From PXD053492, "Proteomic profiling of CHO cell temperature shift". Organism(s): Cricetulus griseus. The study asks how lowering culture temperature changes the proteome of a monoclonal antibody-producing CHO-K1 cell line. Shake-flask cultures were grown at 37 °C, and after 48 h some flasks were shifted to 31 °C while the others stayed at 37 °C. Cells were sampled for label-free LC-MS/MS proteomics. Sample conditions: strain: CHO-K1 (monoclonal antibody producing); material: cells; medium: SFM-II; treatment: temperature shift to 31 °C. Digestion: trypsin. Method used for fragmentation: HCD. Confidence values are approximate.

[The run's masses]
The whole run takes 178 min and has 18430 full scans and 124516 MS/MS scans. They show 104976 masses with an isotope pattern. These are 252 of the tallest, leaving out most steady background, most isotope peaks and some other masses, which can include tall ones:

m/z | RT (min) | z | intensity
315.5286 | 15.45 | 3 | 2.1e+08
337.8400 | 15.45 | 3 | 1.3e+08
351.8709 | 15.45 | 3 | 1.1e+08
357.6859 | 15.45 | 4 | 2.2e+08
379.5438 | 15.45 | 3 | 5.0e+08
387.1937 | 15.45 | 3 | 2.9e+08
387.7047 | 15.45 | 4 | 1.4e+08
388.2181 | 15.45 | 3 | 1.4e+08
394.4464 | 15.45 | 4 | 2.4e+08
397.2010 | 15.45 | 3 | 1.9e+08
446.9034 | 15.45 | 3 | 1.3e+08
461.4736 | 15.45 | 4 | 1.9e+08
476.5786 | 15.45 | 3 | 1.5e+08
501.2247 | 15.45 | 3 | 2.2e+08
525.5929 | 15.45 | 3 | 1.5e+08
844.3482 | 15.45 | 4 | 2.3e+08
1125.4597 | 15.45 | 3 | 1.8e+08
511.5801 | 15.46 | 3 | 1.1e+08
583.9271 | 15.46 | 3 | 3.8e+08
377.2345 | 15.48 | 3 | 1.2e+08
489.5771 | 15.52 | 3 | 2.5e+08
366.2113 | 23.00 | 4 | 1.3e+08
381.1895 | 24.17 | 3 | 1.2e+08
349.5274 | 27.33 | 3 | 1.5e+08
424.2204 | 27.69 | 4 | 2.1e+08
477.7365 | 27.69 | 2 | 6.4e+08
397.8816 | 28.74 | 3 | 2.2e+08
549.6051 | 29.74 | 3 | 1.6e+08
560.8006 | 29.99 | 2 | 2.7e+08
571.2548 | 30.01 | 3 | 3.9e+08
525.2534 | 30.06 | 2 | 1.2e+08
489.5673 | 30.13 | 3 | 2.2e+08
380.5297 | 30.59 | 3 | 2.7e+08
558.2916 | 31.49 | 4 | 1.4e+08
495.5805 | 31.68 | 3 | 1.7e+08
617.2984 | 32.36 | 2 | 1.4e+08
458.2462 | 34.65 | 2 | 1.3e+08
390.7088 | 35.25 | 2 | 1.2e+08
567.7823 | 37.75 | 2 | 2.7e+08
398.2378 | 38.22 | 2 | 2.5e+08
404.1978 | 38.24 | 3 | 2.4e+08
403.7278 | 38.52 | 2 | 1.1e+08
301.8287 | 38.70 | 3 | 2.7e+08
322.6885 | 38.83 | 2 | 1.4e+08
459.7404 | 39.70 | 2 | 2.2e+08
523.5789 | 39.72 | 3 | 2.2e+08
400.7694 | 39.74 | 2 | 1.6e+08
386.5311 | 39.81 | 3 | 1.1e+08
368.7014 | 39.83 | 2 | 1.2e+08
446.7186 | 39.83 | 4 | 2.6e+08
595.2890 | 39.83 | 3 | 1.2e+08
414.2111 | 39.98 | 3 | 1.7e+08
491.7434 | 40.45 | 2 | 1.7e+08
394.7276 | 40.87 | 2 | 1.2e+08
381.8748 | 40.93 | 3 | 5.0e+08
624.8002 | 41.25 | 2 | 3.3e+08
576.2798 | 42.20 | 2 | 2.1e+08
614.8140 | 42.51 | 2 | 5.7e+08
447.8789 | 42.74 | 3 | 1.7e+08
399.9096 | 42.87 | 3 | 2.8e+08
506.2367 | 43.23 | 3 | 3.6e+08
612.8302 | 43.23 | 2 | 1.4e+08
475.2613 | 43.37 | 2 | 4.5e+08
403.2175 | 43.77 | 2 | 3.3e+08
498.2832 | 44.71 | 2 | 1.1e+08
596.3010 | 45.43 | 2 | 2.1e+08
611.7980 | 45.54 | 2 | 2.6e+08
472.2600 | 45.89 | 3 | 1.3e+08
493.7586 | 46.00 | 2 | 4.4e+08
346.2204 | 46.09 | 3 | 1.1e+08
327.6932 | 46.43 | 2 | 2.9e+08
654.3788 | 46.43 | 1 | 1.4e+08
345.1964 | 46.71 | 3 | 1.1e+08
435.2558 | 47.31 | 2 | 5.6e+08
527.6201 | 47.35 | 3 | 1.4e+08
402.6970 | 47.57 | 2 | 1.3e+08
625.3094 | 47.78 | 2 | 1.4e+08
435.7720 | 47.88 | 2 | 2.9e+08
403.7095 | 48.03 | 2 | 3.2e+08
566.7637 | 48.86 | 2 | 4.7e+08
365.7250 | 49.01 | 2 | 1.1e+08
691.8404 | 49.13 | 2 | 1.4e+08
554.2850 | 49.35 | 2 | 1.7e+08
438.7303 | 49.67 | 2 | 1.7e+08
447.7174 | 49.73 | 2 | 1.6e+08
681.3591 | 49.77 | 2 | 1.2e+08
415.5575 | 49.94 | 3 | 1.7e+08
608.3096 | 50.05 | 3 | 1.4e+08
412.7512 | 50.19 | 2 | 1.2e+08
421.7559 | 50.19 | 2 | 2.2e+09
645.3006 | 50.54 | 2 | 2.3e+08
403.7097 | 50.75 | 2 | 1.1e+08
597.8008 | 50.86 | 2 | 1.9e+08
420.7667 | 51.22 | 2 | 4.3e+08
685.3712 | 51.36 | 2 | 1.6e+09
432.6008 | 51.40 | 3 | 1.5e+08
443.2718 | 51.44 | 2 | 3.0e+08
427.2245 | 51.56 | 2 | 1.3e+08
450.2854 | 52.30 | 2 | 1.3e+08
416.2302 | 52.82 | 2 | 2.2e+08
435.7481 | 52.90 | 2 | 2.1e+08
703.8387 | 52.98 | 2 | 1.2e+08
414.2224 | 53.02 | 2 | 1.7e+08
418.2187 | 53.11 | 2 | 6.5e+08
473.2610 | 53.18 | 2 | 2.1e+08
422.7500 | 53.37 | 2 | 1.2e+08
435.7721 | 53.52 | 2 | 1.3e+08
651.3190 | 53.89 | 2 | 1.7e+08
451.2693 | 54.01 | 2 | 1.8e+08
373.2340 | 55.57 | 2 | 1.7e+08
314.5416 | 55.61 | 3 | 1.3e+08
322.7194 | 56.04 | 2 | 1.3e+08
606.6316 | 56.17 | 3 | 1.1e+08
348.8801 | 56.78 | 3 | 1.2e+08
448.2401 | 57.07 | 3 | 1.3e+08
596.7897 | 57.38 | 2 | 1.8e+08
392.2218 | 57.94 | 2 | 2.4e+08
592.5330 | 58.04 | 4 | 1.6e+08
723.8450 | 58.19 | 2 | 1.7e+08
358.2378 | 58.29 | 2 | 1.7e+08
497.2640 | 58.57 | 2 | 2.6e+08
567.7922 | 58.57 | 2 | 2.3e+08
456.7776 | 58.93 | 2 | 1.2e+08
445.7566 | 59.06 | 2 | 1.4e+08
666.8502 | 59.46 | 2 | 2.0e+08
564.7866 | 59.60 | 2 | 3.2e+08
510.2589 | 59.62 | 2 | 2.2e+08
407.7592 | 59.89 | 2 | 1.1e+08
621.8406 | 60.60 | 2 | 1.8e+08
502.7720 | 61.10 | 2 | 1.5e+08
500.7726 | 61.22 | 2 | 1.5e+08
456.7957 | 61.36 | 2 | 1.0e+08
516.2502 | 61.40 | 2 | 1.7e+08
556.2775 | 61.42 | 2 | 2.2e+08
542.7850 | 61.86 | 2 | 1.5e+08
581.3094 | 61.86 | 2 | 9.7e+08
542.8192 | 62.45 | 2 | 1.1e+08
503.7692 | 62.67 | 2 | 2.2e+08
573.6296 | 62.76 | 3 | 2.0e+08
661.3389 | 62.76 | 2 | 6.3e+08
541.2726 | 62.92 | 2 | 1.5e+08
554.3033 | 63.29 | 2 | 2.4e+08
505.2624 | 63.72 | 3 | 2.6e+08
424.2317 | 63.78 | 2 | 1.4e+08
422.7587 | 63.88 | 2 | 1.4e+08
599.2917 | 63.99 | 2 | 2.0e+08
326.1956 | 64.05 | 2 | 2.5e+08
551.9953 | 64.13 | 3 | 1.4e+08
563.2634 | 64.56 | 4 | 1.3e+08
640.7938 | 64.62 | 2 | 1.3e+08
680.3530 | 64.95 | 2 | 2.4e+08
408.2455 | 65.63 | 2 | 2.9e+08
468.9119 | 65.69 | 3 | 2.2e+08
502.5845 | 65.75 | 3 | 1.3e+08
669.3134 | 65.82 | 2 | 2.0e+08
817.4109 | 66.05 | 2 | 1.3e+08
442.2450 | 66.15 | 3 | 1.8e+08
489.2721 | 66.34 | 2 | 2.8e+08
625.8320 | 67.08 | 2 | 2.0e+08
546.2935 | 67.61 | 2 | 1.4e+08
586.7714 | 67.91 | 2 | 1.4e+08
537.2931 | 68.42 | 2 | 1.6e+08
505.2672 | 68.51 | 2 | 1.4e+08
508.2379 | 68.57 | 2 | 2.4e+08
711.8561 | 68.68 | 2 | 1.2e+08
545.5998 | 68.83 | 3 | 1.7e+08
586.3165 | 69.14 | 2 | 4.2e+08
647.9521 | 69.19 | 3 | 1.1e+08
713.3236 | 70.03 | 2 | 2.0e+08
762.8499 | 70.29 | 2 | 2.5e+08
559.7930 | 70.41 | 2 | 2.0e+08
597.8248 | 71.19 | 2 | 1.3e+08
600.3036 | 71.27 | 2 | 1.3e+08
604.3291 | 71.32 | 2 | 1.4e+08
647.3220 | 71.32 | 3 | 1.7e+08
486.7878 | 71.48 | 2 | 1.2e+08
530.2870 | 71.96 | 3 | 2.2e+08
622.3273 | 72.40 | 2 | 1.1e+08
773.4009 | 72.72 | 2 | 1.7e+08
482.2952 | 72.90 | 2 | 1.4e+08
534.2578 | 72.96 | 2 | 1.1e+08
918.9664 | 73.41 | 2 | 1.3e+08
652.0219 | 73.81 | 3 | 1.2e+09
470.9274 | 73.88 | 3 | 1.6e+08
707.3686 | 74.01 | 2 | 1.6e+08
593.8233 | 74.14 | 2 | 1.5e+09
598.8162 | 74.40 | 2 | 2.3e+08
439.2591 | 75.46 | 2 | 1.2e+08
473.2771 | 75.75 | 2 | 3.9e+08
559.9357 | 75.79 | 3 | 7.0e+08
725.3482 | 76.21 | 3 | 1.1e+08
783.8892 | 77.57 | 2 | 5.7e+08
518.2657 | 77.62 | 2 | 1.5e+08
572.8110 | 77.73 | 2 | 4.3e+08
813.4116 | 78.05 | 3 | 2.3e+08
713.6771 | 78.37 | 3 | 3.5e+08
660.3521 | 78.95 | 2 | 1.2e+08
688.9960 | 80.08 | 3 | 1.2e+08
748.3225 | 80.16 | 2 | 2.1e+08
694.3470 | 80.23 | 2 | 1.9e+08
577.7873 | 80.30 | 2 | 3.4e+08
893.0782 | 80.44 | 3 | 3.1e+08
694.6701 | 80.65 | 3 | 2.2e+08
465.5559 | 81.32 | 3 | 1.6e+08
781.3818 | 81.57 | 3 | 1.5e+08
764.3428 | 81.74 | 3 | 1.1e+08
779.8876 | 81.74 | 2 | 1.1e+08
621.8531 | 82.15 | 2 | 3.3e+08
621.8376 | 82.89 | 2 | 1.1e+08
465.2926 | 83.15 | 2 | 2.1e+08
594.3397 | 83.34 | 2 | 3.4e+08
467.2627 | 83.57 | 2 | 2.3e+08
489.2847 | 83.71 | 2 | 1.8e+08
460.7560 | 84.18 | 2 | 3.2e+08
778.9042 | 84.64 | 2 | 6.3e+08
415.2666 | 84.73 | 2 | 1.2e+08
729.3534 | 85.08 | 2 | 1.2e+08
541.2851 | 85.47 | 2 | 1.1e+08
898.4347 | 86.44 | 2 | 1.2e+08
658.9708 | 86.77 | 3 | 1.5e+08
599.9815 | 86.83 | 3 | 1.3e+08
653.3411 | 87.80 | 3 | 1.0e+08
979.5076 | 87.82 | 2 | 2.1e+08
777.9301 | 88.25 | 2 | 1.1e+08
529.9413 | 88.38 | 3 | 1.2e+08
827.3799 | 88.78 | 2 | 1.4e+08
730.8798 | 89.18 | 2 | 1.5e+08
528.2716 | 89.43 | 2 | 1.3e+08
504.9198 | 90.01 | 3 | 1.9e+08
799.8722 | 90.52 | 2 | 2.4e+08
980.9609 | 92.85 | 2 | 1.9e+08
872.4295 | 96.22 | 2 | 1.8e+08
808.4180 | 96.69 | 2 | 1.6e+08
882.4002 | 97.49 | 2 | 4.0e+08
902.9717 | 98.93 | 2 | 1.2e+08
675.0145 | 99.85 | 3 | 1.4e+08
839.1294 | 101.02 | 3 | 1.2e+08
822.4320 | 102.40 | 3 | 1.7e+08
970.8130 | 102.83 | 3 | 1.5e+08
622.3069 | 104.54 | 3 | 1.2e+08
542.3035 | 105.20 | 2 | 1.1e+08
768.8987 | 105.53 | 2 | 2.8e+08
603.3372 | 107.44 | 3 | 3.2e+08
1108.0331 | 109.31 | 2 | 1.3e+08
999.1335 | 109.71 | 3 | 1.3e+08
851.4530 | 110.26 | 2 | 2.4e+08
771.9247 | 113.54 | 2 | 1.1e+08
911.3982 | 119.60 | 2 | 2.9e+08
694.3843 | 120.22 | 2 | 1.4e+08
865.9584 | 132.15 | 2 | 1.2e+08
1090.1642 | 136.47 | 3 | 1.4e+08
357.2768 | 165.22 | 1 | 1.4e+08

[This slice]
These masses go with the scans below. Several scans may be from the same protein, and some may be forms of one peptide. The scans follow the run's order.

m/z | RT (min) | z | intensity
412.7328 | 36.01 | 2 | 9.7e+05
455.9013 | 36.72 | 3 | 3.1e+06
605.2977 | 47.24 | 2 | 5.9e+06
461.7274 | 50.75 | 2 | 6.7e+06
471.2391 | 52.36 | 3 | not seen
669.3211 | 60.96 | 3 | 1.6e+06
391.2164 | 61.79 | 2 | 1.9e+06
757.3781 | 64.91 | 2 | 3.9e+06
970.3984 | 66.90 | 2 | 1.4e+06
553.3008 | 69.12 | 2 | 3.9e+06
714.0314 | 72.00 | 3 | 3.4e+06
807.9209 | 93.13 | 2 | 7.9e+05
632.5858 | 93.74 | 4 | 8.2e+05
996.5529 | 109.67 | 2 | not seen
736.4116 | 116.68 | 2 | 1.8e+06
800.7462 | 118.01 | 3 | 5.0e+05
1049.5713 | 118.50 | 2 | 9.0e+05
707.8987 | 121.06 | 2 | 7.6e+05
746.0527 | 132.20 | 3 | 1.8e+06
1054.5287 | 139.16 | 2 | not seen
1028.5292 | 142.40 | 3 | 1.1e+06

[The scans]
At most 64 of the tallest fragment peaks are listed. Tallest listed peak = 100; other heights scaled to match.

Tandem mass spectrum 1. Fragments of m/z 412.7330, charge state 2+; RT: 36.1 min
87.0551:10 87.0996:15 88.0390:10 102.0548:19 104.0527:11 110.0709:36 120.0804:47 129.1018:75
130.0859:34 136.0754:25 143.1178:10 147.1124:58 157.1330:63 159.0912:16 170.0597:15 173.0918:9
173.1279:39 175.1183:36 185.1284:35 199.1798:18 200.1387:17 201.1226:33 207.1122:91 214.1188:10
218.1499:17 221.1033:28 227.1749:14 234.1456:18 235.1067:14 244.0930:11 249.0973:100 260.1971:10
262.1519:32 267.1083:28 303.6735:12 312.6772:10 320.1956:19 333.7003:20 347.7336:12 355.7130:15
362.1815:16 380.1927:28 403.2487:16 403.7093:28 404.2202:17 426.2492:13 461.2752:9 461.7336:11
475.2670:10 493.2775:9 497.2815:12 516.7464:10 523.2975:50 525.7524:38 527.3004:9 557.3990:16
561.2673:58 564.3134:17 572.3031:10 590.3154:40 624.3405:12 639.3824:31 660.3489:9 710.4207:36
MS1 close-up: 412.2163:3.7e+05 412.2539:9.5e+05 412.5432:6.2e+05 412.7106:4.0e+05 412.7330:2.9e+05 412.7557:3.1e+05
Assigned peaks: 175.1183 y1 | 426.2492 y4 | 523.2975 y5 | 262.1519 y5^2 | 624.3405 y6 | 312.6772 y6^2 | 201.1226 b2 | 303.6735 y6-H2O^2 | 173.1279 a2 | 404.2202 p-NH3^2
Candidates, best first:
#1 SLTPGPPR (95%)

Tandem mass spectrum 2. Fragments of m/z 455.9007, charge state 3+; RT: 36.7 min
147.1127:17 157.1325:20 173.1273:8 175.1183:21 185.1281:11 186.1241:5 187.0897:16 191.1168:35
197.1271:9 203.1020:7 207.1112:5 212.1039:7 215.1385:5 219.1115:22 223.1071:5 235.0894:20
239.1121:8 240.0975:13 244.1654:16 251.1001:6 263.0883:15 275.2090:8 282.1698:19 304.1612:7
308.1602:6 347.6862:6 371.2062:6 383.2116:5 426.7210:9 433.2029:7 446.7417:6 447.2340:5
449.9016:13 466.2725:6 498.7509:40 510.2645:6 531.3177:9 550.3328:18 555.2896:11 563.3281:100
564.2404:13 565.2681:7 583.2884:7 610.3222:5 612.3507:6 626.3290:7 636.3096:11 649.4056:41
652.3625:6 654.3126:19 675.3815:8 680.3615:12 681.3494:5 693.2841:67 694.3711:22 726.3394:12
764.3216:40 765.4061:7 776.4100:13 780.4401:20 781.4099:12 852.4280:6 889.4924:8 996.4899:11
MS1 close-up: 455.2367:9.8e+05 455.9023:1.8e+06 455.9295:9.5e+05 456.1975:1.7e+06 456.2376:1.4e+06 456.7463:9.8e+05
Assigned peaks: 175.1183 y1 | 466.2725 y3 | 563.3281 y4 | 282.1698 y4^2 | 694.3711 y5 | 347.6862 y5^2 | 765.4061 y6 | 383.2116 y6^2 | 852.4280 y7 | 426.7210 y7^2 | 996.4899 y9 | 498.7509 y9^2 | 555.2896 y10^2 | 610.3222 y11-H2O^2 | 239.1121 b2-H2O | 240.0975 b2-NH3 | 583.2884 b6-H2O | 654.3126 b7-H2O | 449.9016 p-H2O^3
Candidates, best first:
#1 QQIGSSAMPYKR (99%)
Probably mixed in: FAEMEER (2+), giving 219.1115 b2 | 304.1612 y2 | 433.2029 y3 | 564.2404 y4 | 693.2841 y5 | 764.3216 y6

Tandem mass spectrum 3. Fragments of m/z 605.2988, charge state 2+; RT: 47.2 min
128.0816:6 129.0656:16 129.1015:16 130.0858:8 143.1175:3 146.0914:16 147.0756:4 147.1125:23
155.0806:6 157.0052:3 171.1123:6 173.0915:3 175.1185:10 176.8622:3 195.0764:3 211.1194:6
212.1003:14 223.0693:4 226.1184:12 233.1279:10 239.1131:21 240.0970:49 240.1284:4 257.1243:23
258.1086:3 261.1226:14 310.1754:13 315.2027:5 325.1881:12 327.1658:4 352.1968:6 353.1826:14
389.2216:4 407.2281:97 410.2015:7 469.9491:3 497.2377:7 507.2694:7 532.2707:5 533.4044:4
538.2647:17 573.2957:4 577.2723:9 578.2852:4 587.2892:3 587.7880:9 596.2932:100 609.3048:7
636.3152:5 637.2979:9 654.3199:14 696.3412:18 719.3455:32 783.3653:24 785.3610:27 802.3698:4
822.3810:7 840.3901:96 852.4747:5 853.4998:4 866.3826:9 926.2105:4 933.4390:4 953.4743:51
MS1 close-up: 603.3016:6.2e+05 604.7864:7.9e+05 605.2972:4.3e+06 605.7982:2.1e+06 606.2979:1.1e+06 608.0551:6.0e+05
Against scan 2, the neutral mass is about 156.10 Da lighter. Shifted by that mass: that scan's y3 to 310.1754 (y2 here), y4 to 407.2281 (y3 here), y5 to 538.2647 (y4 here), y6 to 609.3048 (y5 here), y7 to 696.3412 (y6 here).
Assigned peaks: 147.1125 y1 | 310.1754 y2 | 407.2281 y3 | 538.2647 y4 | 609.3048 y5 | 696.3412 y6 | 783.3653 y7 | 840.3901 y8 | 953.4743 y9 | 257.1243 b2 | 129.1015 y1-H2O | 130.0858 y1-NH3 | 822.3810 y8-H2O | 239.1131 b2-H2O | 240.0970 b2-NH3 | 352.1968 b3-H2O | 353.1826 b3-NH3 | 410.2015 b4-NH3 | 497.2377 b5-NH3 | 654.3199 b7-H2O | 785.3610 b8-H2O | 596.2932 p-H2O^2 | 143.1175 internal IG-CO | 171.1123 internal IG | 233.1279 internal PY-CO | 261.1226 internal PY
Candidates, best first:
#1 QQIGSSAMPYK (99%)

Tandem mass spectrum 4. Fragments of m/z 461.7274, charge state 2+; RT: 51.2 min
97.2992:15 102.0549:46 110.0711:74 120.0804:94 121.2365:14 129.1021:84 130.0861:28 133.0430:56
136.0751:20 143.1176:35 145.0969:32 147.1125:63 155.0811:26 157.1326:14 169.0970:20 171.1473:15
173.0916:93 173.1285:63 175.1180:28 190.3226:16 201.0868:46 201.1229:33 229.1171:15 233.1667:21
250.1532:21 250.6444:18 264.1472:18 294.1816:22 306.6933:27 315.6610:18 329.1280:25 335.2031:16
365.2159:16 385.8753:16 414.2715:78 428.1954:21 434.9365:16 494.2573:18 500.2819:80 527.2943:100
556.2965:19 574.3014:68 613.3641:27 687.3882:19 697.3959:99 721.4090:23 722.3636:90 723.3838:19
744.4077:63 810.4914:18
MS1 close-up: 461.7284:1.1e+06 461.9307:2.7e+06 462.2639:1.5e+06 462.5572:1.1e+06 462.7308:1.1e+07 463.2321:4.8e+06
Assigned peaks: 147.1125 y1 | 294.1816 y2 | 365.2159 y3 | 494.2573 y4 | 722.3636 y6 | 201.0868 b2 | 129.1021 y1-H2O | 130.0861 y1-NH3 | 173.0916 a2 | 102.0549 imm E | 120.0804 imm F
Candidates, best first:
#1 AEDIEAFK (99%)

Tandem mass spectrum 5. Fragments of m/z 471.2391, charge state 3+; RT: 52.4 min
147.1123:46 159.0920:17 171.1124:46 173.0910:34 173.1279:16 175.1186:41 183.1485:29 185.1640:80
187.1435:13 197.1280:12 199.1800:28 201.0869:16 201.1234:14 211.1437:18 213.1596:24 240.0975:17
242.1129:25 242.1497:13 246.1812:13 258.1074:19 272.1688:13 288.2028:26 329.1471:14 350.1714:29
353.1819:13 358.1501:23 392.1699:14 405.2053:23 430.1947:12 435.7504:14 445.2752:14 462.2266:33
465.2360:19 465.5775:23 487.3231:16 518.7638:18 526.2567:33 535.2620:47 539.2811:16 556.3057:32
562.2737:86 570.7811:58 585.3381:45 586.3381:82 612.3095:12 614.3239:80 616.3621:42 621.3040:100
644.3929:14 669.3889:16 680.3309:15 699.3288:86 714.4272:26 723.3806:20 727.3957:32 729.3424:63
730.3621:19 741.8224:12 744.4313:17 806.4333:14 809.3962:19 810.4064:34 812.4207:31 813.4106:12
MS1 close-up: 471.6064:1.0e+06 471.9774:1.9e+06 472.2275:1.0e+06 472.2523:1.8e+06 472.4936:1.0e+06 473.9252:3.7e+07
Assigned peaks: 175.1186 y1 | 392.1699 y3 | 562.2737 y5 | 699.3288 y6 | 350.1714 y6^2 | 812.4207 y7 | 535.2620 y9^2 | 570.7811 y10^2 | 621.3040 y11^2 | 171.1124 b2 | 539.2811 b11^2 | 462.2266 y8-NH3^2 | 526.2567 y9-H2O^2 | 465.2360 p-H2O^3 | 329.1471 internal AEQ | 430.1947 internal TAEQ
Candidates, best first:
#1 GITAEQLHGLGC[Carbamidomethyl]R (99%)
Probably mixed in: KVEAQLQELQVK (3+), giving 147.1123 y1 | 246.1812 y2 | 487.3231 y4 | 556.3057 b5 | 616.3621 y5 | 669.3889 b6

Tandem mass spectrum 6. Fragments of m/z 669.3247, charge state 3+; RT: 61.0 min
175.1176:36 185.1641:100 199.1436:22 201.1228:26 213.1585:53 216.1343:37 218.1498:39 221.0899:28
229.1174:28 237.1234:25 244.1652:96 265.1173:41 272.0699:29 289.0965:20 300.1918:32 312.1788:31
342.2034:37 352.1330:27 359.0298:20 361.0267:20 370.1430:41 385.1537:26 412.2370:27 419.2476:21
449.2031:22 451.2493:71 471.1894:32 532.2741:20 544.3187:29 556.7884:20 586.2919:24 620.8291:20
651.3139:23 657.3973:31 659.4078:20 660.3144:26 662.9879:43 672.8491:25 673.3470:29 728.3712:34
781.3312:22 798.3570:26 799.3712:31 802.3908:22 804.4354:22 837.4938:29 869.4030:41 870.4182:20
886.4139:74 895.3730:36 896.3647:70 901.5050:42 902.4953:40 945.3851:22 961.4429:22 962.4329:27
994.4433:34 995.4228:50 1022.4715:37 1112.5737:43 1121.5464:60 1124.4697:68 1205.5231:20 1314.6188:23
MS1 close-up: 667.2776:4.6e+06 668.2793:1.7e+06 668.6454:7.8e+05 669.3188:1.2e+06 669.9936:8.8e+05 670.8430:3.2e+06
Assigned peaks: 244.1652 y2 | 1112.5737 y10 | 556.7884 y10^2 | 449.2031 b4 | 312.1788 y6-H2O^2
Candidates, best first:
#1 LGYDPYANPPNYGKPDPK (60%)
#2 QC[Carbamidomethyl]IMQANAEYHQSILAK isolated at M+1 (20%)
The evidence is split between these peptides.

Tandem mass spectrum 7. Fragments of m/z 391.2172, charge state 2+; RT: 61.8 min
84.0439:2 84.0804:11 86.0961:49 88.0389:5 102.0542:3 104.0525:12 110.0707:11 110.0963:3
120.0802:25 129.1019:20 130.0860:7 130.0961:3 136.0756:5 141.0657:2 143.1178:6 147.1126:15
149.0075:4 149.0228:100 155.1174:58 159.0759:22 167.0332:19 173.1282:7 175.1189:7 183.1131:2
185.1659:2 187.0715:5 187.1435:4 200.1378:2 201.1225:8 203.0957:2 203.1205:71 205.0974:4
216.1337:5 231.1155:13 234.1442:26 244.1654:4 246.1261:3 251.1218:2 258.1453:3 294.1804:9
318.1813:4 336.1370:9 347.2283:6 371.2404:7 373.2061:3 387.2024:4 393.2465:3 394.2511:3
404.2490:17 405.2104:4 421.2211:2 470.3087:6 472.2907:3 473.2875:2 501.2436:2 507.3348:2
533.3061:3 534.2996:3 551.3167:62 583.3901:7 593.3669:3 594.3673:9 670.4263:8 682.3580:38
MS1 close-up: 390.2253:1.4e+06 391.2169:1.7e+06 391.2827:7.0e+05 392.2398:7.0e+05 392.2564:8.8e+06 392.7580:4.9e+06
Assigned peaks: 147.1126 y1 | 234.1442 y2 | 347.2283 y3 | 404.2490 y4 | 551.3167 y5 | 682.3580 y6 | 231.1155 b2 | 129.1019 y1-H2O | 130.0860 y1-NH3 | 216.1337 y2-H2O | 533.3061 y5-H2O | 203.1205 a2 | 173.1282 internal LS-CO | 183.1131 internal LS-H2O | 201.1225 internal LS | 205.0974 internal FG | 258.1453 internal GLS | 318.1813 internal FGL | 336.1370 internal MFG | 405.2104 internal FGLS | 84.0804 imm K-NH3 | 86.0961 imm L/I | 104.0525 imm M | 120.0802 imm F
Candidates, best first:
#1 VMFGLSK (99%)

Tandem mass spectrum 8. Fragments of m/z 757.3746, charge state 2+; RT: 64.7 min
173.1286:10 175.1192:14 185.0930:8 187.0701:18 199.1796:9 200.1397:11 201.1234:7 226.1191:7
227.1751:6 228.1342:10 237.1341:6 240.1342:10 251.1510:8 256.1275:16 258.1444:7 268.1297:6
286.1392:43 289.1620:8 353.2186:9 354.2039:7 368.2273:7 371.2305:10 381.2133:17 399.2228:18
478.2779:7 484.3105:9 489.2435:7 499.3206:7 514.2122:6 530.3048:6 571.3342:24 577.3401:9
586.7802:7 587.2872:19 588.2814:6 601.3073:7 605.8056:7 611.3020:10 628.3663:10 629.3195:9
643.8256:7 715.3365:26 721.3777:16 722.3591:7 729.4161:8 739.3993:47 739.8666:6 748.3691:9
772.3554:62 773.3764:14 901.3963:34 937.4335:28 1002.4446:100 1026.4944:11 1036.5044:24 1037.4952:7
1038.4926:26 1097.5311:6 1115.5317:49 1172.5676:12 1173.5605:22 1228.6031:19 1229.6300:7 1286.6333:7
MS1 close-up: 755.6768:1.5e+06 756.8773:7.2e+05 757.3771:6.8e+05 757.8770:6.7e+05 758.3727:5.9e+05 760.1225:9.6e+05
Assigned peaks: 175.1192 y1 | 289.1620 y2 | 489.2435 y4 | 715.3365 y6 | 772.3554 y7 | 901.3963 y8 | 1002.4446 y9 | 1115.5317 y10 | 1228.6031 y11 | 187.0701 b2 | 286.1392 b3 | 399.2228 b4 | 1097.5311 y10-H2O | 605.8056 y11-H2O^2 | 268.1297 b3-H2O | 381.2133 b4-H2O | 258.1444 a3 | 371.2305 a4 | 748.3691 p-H2O^2 | 199.1796 internal LL-CO | 227.1751 internal LL
Candidates, best first:
#1 EGVLLTEGPEAENR (99%)
Probably mixed in: NLLHVTDTGVGMTR (2+), giving 228.1342 b2 | 478.2779 b4 | 577.3401 b5 | 937.4335 y9 | 1036.5044 y10 | 1173.5605 y11

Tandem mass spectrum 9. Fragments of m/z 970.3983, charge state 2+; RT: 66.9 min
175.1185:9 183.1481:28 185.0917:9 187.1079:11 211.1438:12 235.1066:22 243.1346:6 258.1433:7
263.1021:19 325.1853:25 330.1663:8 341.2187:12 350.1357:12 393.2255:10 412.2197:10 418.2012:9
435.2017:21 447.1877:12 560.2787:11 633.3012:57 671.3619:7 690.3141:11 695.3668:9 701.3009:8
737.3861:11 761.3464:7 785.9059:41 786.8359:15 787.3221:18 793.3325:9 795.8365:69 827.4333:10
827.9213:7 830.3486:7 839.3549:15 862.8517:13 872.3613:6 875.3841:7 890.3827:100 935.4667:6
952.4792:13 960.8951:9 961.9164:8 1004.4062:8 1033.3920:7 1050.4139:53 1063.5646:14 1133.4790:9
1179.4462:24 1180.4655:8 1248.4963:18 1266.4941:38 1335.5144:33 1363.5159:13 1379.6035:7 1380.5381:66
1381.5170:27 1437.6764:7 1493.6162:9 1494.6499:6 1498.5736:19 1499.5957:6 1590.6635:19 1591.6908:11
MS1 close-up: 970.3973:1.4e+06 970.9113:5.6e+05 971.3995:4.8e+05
Assigned peaks: 435.2017 y3 | 633.3012 y5 | 793.3325 y6 | 1179.4462 y9 | 1266.4941 y10 | 1380.5381 y11 | 1493.6162 y12 | 1590.6635 y13 | 795.8365 y13^2 | 839.3549 y14^2 | 263.1021 b2 | 350.1357 b3 | 447.1877 b4 | 560.2787 b5 | 761.3464 b7 | 890.3827 b8 | 1050.4139 b9 | 258.1433 y2-NH3 | 1248.4963 y10-H2O | 1363.5159 y11-NH3 | 786.8359 y13-H2O^2 | 787.3221 y13-NH3^2 | 830.3486 y14-H2O^2 | 1033.3920 b9-NH3 | 235.1066 a2 | 183.1481 internal PI-CO | 185.0917 internal SP | 211.1438 internal PI | 325.1853 internal PIN | 412.2197 internal SPIN
Candidates, best first:
#1 DFSPINSEC[Carbamidomethyl]PC[Carbamidomethyl]PTC[Carbamidomethyl]QK (99%)

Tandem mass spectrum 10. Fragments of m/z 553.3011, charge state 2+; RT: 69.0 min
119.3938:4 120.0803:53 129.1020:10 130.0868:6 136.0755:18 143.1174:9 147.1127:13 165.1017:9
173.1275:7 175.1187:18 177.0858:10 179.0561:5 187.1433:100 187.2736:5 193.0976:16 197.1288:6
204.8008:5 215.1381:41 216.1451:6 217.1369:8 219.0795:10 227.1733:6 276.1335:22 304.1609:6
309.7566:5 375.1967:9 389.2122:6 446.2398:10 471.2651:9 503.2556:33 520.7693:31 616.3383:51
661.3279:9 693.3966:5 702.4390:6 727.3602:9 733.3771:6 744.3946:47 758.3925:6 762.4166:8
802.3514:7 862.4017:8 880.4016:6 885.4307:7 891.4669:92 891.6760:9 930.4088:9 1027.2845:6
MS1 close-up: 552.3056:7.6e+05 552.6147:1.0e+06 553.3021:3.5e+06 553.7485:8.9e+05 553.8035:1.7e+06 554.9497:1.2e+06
Assigned peaks: 175.1187 y1 | 304.1609 y2 | 375.1967 y3 | 503.2556 y4 | 616.3383 y5 | 744.3946 y6 | 891.4669 y7 | 446.2398 y7^2 | 215.1381 b2 | 197.1288 b2-H2O | 187.1433 a2 | 276.1335 internal FQ | 120.0803 imm F
Candidates, best first:
#1 TLFQIQAER (99%)

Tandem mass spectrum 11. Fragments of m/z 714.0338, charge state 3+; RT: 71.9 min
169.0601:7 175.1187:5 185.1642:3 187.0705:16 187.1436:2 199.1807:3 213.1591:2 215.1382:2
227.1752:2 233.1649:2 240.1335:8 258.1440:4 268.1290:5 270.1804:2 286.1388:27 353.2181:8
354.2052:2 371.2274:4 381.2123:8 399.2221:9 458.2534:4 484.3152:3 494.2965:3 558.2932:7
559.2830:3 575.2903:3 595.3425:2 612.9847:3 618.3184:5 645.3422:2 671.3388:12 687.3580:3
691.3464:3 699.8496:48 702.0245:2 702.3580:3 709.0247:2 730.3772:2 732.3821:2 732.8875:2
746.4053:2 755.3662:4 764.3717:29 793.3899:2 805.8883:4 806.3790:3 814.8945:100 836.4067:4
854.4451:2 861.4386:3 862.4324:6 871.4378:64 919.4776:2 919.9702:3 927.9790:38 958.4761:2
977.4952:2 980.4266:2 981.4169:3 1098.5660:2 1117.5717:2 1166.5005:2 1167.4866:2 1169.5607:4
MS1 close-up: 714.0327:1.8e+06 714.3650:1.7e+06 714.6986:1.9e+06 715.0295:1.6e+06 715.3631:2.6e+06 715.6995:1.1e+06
Against scan 8, the neutral mass is about 626.34 Da heavier. The peaks in common include that scan's b2, b3, b4 and y1.
Assigned peaks: 175.1187 y1 | 458.2534 y7^2 | 558.2932 y9^2 | 671.3388 y11^2 | 699.8496 y12^2 | 764.3717 y13^2 | 814.8945 y14^2 | 871.4378 y15^2 | 927.9790 y16^2 | 187.0705 b2 | 286.1388 b3 | 399.2221 b4 | 755.3662 y13-H2O^2 | 805.8883 y14-H2O^2 | 806.3790 y14-NH3^2 | 862.4324 y15-H2O^2 | 169.0601 b2-H2O | 268.1290 b3-H2O | 381.2123 b4-H2O | 494.2965 b5-H2O | 595.3425 b6-H2O | 258.1440 a3 | 371.2274 a4 | 185.1642 internal VL-CO | 187.1436 internal LT-CO | 199.1807 internal LL-CO | 213.1591 internal VL | 215.1382 internal LT | 227.1752 internal LL | 270.1804 internal GVL
Candidates, best first:
#1 EGVLLTEGPEAENREEVLR (99%)
Probably mixed in: ARPFPDGLAEDIDKGEVSAR (3+), giving 618.3184 y6 | 854.4451 b8 | 861.4386 y8 | 1169.5607 b11

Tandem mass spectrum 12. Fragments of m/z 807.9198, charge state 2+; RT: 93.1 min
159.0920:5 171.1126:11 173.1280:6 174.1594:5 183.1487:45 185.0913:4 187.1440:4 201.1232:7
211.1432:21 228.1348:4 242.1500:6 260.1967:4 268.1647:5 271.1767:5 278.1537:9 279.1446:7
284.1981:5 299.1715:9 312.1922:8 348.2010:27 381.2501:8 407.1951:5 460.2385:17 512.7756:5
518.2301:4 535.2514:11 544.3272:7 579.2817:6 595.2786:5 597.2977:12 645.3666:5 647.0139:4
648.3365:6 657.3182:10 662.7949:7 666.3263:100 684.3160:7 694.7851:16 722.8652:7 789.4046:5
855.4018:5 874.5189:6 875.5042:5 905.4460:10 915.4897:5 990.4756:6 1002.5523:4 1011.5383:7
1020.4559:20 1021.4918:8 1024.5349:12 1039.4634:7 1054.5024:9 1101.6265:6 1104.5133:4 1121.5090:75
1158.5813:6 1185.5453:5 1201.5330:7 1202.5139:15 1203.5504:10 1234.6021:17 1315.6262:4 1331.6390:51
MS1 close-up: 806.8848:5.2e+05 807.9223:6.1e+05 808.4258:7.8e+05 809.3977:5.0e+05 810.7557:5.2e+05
Assigned peaks: 278.1537 y2 | 407.1951 y3 | 535.2514 y4 | 648.3365 y5 | 905.4460 y7 | 1020.4559 y8 | 1121.5090 y9 | 1234.6021 y10 | 1331.6390 y11 | 666.3263 y11^2 | 722.8652 y12^2 | 171.1126 b2 | 284.1981 b3 | 381.2501 b4 | 518.2301 y4-NH3 | 657.3182 y11-H2O^2 | 183.1487 internal LP-CO | 211.1432 internal LP | 242.1500 internal QI | 268.1647 internal GLP | 312.1922 internal PIT | 684.3160 internal PITDEQ
Candidates, best first:
#1 LGLPITDEQIQEMK (99%)

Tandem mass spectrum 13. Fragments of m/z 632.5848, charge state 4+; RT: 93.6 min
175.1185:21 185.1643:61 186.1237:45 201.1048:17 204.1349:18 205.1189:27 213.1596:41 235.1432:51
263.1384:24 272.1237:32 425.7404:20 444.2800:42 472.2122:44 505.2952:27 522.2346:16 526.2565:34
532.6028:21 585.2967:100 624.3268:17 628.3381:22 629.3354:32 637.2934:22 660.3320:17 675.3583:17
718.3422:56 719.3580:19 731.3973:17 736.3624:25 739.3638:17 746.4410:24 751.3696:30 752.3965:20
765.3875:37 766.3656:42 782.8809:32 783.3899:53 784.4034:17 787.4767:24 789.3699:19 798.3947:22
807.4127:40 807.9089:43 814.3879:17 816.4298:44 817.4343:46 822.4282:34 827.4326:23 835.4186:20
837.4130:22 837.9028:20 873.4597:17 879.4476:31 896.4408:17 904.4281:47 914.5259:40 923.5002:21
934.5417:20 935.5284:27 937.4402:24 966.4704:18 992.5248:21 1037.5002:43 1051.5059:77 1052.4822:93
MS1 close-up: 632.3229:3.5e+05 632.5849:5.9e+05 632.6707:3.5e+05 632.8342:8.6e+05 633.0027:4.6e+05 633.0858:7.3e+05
Assigned peaks: 204.1349 y2 | 505.2952 y5 | 746.4410 y7 | 914.5259 y9 | 816.4298 y15^2 | 923.5002 y17^2 | 472.2122 b4 | 585.2967 b5 | 783.3899 b7 | 807.4127 b14^2 | 186.1237 y2-H2O | 807.9089 y15-NH3^2 | 765.3875 b7-H2O | 766.3656 b7-NH3 | 879.4476 b8-NH3 | 798.3947 b14-H2O^2 | 628.3381 p-NH3^4
Candidates, best first:
#1 ERADLPTLGFTHFQPAQLTTVGK (90%)

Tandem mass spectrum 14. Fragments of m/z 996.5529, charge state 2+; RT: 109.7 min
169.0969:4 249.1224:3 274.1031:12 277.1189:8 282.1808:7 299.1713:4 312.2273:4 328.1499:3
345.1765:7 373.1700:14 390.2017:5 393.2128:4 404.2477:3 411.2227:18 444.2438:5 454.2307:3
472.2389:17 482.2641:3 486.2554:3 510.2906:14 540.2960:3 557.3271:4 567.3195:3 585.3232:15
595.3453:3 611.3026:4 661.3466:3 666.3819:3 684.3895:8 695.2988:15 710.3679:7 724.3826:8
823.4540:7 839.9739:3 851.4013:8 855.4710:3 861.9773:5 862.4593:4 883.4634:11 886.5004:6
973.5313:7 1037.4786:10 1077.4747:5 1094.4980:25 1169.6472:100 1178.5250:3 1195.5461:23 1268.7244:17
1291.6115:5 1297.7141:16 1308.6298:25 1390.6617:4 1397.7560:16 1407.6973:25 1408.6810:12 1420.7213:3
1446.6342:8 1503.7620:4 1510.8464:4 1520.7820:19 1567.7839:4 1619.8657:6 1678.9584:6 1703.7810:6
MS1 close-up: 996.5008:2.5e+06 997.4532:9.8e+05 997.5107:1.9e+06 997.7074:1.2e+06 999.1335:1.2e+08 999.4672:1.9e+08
Assigned peaks: 886.5004 y8 | 973.5313 y9 | 1169.6472 y11 | 585.3232 y11^2 | 1268.7244 y12 | 1397.7560 y13 | 1510.8464 y14 | 1678.9584 y16 | 839.9739 y16^2 | 411.2227 b4 | 482.2641 b5 | 595.3453 b6 | 724.3826 b7 | 823.4540 b8 | 393.2128 b4-H2O | 282.1808 internal ALP | 510.2906 internal PALEV
Candidates, best first:
#1 EALPALEVPVSPVTTAEIR (90%)

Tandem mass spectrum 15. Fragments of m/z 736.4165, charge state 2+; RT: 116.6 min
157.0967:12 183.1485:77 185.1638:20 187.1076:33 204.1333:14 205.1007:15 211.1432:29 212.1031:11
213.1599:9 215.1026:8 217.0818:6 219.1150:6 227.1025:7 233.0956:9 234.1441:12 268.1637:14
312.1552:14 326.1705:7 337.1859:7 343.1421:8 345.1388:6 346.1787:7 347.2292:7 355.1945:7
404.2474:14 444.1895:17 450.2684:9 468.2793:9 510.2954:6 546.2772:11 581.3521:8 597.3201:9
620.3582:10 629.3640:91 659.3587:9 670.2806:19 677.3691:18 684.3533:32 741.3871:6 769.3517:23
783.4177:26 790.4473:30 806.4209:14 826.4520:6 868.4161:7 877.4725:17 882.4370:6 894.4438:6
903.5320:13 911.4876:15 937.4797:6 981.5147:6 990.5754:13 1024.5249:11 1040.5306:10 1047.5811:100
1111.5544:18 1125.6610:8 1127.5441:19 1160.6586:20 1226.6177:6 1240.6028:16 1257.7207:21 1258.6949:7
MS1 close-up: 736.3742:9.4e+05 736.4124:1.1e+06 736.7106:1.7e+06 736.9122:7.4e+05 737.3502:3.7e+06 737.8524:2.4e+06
Assigned peaks: 204.1333 y2 | 404.2474 y4 | 677.3691 y6 | 790.4473 y7 | 903.5320 y8 | 990.5754 y9 | 1047.5811 y10 | 1160.6586 y11 | 1257.7207 y12 | 629.3640 y12^2 | 215.1026 b2 | 312.1552 b3 | 659.3587 y6-H2O | 620.3582 y12-H2O^2 | 937.4797 b9-H2O | 187.1076 a2 | 157.0967 internal VG | 183.1485 internal PI-CO | 211.1432 internal PI | 268.1637 internal PIG | 355.1945 internal PIGS | 468.2793 internal PIGSI
Candidates, best first:
#1 DVPIGSIIC[Carbamidomethyl]ITVGK (90%)
Probably mixed in: LVPNMTPEVVSEQVSSYLSK (3+), giving 213.1599 b2 | 234.1441 y2 | 347.2292 y3 | 597.3201 y5 | 684.3533 y6 | 783.4177 y7 | 882.4370 b8 | 911.4876 y8 | 1040.5306 y9 | 1226.6177 y11

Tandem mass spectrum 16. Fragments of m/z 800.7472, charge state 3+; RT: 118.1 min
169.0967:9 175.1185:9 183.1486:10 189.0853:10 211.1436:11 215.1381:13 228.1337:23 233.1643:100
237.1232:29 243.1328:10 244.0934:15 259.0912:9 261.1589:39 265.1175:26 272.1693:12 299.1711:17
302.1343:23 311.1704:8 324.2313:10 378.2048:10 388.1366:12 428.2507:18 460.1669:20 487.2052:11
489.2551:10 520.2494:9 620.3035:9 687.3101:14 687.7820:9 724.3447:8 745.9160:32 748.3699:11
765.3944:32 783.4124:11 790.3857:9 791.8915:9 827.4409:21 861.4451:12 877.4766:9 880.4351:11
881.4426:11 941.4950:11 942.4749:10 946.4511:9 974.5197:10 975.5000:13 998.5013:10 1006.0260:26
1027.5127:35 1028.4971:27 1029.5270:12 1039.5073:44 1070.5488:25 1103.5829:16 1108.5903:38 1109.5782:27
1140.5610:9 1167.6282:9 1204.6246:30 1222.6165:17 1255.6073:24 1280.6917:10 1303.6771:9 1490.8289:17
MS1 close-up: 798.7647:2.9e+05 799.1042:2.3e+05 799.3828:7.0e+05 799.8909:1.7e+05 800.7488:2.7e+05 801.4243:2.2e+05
Assigned peaks: 942.4749 y8 | 1039.5073 y9 | 1280.6917 y11 | 1490.8289 y13 | 745.9160 y13^2 | 827.4409 y14^2 | 941.4950 y16^2 | 1006.0260 y17^2 | 1070.5488 y18^2 | 261.1589 b2 | 233.1643 a2 | 388.1366 internal EEE | 487.2052 internal EEEV
Candidates, best first:
#1 FLEEEVYPLLKPYGSVM[Oxidation]ELK (90%)

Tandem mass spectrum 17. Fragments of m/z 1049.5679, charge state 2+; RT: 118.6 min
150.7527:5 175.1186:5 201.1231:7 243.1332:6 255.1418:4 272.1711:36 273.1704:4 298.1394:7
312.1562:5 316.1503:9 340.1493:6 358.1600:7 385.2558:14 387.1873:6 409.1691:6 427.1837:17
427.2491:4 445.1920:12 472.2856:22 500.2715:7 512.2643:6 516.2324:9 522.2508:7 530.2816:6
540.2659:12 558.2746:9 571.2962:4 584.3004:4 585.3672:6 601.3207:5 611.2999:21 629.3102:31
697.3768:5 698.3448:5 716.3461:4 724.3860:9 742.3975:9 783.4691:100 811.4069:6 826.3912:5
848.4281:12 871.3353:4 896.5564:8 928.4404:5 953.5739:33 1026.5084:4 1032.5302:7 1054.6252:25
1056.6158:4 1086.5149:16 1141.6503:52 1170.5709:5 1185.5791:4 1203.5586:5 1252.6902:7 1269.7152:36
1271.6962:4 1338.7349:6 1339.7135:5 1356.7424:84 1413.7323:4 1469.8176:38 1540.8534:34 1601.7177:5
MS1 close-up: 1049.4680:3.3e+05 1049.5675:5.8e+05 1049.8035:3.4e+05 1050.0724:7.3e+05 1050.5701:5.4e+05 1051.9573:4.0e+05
Assigned peaks: 175.1186 y1 | 272.1711 y2 | 385.2558 y3 | 472.2856 y4 | 585.3672 y5 | 783.4691 y7 | 896.5564 y8 | 953.5739 y9 | 1054.6252 y10 | 1141.6503 y11 | 1269.7152 y12 | 1356.7424 y13 | 1469.8176 y14 | 1540.8534 y15 | 243.1332 b2 | 358.1600 b3 | 445.1920 b4 | 558.2746 b5 | 629.3102 b6 | 742.3975 b7 | 255.1418 y2-NH3 | 1252.6902 y12-NH3 | 1338.7349 y13-H2O | 1339.7135 y13-NH3 | 340.1493 b3-H2O | 427.1837 b4-H2O | 540.2659 b5-H2O | 611.2999 b6-H2O | 724.3860 b7-H2O | 811.4069 b8-H2O | 1026.5084 b10-H2O | 530.2816 a5 | 601.3207 a6 | 201.1231 internal SL | 298.1394 internal LDS-H2O | 316.1503 internal LDS | 387.1873 internal DSLA
Candidates, best first:
#1 ELDSLALSQSTGLPTLSLPR (99%)

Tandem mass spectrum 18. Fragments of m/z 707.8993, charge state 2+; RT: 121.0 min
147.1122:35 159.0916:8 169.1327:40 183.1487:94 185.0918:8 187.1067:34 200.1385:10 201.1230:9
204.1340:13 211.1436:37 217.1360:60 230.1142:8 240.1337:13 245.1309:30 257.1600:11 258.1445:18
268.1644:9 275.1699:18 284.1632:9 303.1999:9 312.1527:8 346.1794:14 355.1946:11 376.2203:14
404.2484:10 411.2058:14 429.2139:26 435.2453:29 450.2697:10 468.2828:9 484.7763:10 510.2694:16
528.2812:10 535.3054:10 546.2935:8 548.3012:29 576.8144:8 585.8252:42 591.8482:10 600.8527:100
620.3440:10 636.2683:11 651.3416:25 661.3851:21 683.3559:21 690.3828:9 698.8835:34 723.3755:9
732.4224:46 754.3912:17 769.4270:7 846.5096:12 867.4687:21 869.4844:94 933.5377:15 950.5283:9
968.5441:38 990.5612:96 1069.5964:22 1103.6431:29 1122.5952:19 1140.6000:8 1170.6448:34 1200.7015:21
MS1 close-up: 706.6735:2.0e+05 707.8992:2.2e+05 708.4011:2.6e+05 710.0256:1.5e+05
Compared with scan 15, this peptide measures about 57.03 Da lighter. Recurring here: that scan's b3, y2 and y4. Moved by the same mass: scan 15's y6 to 620.3440, y8 to 846.5096, y9 to 933.5377, y10 to 990.5612, y11 to 1103.6431.
Assigned peaks: 147.1122 y1 | 204.1340 y2 | 303.1999 y3 | 404.2484 y4 | 620.3440 y6 | 846.5096 y8 | 933.5377 y9 | 990.5612 y10 | 1103.6431 y11 | 1200.7015 y12 | 600.8527 y12^2 | 312.1527 b3 | 591.8482 y12-H2O^2 | 187.1067 a2 | 284.1632 a3 | 240.1337 internal IGS-H2O | 258.1445 internal IGS | 268.1644 internal PIG | 355.1946 internal PIGS | 468.2828 internal PIGSI
Candidates, best first:
#1 DVPIGSIICITVGK (99%)

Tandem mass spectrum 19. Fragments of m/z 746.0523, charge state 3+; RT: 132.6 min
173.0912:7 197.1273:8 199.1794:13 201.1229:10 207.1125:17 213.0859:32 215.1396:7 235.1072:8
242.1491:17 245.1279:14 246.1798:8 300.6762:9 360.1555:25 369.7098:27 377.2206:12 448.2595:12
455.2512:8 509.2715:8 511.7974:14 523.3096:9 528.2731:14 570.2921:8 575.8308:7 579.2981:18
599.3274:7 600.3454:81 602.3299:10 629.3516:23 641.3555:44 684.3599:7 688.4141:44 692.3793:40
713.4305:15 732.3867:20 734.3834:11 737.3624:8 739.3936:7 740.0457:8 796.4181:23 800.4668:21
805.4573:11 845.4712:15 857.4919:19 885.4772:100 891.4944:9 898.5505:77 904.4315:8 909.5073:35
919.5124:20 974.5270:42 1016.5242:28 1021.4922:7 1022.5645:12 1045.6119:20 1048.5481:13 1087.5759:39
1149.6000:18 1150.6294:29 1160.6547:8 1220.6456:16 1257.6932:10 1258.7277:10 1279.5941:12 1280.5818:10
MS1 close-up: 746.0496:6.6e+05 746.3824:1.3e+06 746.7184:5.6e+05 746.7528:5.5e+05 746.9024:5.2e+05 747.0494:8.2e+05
Assigned peaks: 246.1798 y2 | 377.2206 y3 | 448.2595 y4 | 579.2981 y5 | 692.3793 y6 | 805.4573 y7 | 919.5124 y8 | 1048.5481 y9 | 1149.6000 y10 | 1220.6456 y11 | 528.2731 b4 | 641.3555 b5 | 369.7098 b6^2 | 885.4772 b7 | 1016.5242 b8 | 1087.5759 b9 | 740.0457 p-H2O^3
Candidates, best first:
#1 IREELPFMATENIIMAMVK (99%)
Probably mixed in: SFPDFPIPGVLFR (2+), giving 235.1072 b2 | 688.4141 y6 | 898.5505 y8 | 1045.6119 y9 | 1257.6932 y11

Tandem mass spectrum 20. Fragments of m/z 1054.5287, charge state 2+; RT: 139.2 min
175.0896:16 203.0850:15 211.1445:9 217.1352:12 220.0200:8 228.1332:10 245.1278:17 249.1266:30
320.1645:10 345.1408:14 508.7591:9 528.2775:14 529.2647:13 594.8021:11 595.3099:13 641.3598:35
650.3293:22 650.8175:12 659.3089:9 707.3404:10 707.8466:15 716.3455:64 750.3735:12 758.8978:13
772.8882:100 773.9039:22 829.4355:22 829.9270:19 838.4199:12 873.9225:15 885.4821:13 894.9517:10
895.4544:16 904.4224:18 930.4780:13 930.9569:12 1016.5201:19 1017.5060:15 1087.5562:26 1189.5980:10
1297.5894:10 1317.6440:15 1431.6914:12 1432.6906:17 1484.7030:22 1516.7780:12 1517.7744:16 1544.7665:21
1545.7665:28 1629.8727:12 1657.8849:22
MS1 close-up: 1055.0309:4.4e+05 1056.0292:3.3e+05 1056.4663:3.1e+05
Compared with scan 19, this peptide measures about 128.09 Da lighter. Shared peaks include scan 19's b4, b5, b7, b8 and b9. Moved by the same mass: that scan's y3 to 249.1266 (y2 here), y4 to 320.1645 (y3 here).
Assigned peaks: 249.1266 y2 | 320.1645 y3 | 528.2775 b4 | 641.3598 b5 | 885.4821 b7 | 1016.5201 b8 | 1087.5562 b9 | 594.8021 b10^2 | 1317.6440 b11 | 1431.6914 b12 | 716.3455 b12^2 | 1544.7665 b13 | 772.8882 b13^2 | 829.4355 b14^2 | 894.9517 b15^2 | 930.4780 b16^2 | 650.3293 b11-H2O^2 | 650.8175 b11-NH3^2 | 707.3404 b12-H2O^2 | 707.8466 b12-NH3^2 | 1516.7780 a13 | 175.0896 internal MA-CO | 203.0850 internal MA | 211.1445 internal LP | 228.1332 internal NI | 245.1278 internal PF | 345.1408 internal TEN | 895.4544 b15^2 M+1 | 1432.6906 b12 M+1 | 1517.7744 a13 M+1 | 1545.7665 b13 M+1
Candidates, best first:
#1 IREELPFMATENIIMAMV (99%)

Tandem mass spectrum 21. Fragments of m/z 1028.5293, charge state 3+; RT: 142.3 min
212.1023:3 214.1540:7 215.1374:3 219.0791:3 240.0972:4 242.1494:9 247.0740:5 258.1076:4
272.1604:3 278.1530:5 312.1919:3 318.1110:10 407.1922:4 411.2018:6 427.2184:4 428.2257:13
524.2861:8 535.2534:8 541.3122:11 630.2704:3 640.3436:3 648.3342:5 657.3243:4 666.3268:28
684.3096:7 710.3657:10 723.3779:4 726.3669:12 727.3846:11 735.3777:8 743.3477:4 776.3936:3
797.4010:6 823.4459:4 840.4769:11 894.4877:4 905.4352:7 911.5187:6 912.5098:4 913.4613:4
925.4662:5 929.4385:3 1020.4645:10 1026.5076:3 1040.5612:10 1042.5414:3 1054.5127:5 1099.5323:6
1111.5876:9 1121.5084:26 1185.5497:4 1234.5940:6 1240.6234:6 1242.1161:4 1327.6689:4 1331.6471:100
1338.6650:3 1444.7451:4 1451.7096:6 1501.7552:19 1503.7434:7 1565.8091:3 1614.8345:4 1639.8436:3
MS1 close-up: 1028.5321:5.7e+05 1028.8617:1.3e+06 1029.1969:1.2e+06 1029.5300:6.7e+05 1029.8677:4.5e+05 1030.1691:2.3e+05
Against scan 12, the neutral mass is about 1468.74 Da heavier. The peaks in common include that scan's y4, y5, y7, y8, y9, y10, y11 and y11^2. Moved by the same mass: that scan's b2 to 1639.8436 (b14 here).
Assigned peaks: 278.1530 y2 | 407.1922 y3 | 535.2534 y4 | 648.3342 y5 | 776.3936 y6 | 905.4352 y7 | 1020.4645 y8 | 1121.5084 y9 | 1234.5940 y10 | 1331.6471 y11 | 666.3268 y11^2 | 1444.7451 y12 | 1501.7552 y13 | 1614.8345 y14 | 242.1494 b2 | 428.2257 b3 | 541.3122 b4 | 727.3846 b5 | 840.4769 b6 | 911.5187 b7 | 1040.5612 b8 | 1111.5876 b9 | 1240.6234 b10 | 1639.8436 b14 | 657.3243 y11-H2O^2 | 913.4613 y16-H2O^2 | 411.2018 b3-NH3 | 524.2861 b4-NH3 | 710.3657 b5-NH3 | 823.4459 b6-NH3 | 894.4877 b7-NH3 | 1451.7096 b12-H2O | 1565.8091 b13-NH3 | 214.1540 a2 | 215.1374 internal TL | 240.0972 internal EQ-H2O | 258.1076 internal EQ | 272.1604 internal TLG | 312.1919 internal PIT | 427.2184 internal PITD
Candidates, best first:
#1 QLWLWLAEAEQTLGLPITDEQIQEMK (99%)

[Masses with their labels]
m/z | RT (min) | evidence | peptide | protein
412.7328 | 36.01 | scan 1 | SLTPGPPR | Twinkle mtDNA helicase (G3IJ66)
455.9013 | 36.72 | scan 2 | QQIGSSAMPYKR | ADSL
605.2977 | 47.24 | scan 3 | QQIGSSAMPYK | ADSL
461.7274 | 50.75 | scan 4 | AEDIEAFK | Dlat
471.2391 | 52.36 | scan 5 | GITAEQLHGLGC[Carbamidomethyl]R | Qtrt1
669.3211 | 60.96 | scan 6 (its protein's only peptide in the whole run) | LGYDPYANPPNYGKPDPK (uncertain) | Protein-tyrosine sulfotransferase (A0A061I3E6), if the peptide is right (rests on one peptide)
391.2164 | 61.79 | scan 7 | VMFGLSK | Twinkle mtDNA helicase (G3IJ66)
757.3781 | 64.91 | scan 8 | EGVLLTEGPEAENR | Twinkle mtDNA helicase (G3IJ66)
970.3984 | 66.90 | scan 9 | DFSPINSEC[Carbamidomethyl]PC[Carbamidomethyl]PTC[Carbamidomethyl]QK | Qtrt1
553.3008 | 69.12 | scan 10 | TLFQIQAER | Uap1
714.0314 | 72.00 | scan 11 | EGVLLTEGPEAENREEVLR | Twinkle mtDNA helicase (G3IJ66)
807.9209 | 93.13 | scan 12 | LGLPITDEQIQEMK | ADSL
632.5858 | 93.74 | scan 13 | ERADLPTLGFTHFQPAQLTTVGK | ADSL
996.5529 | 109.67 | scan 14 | EALPALEVPVSPVTTAEIR | Twinkle mtDNA helicase (G3IJ66)
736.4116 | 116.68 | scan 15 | DVPIGSIIC[Carbamidomethyl]ITVGK | Dlat
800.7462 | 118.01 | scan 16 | FLEEEVYPLLKPYGSVM[Oxidation]ELK | ADSL
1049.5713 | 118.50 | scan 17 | ELDSLALSQSTGLPTLSLPR | Twinkle mtDNA helicase (G3IJ66)
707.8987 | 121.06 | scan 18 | DVPIGSIICITVGK | Dlat
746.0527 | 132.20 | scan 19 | IREELPFMATENIIMAMVK | ADSL
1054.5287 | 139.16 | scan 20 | IREELPFMATENIIMAMV | ADSL
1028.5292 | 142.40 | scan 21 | QLWLWLAEAEQTLGLPITDEQIQEMK | ADSL

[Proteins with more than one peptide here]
- Scans 1, 7, 8, 11, 14 and 17: 6 peptides of Twinkle mtDNA helicase (I79_023898, G3IJ66). These scans cover residues 30-37, 43-61, 139-157, 179-185 and 267-286 of its 690 residues.
- Scans 2, 3, 12, 13, 16, 19, 20 and 21: 8 peptides of Adenylosuccinate lyase (ADSL, D0UZH8). These scans cover residues 41-66, 148-170, 285-296, 373-391 and 460-479 of its 484 residues.
- Scans 4, 15 and 18: 2 peptides of Acetyltransferase component of pyruvate dehydrogenase complex (Dlat, G3H2H5). These scans cover residues 155-176 of its 646 residues.
- Scans 5 and 9: 2 peptides of Queuine tRNA-ribosyltransferase catalytic subunit 1 (Qtrt1, A0A8C2L9L8). These scans cover residues 73-85 and 326-341 of its 420 residues.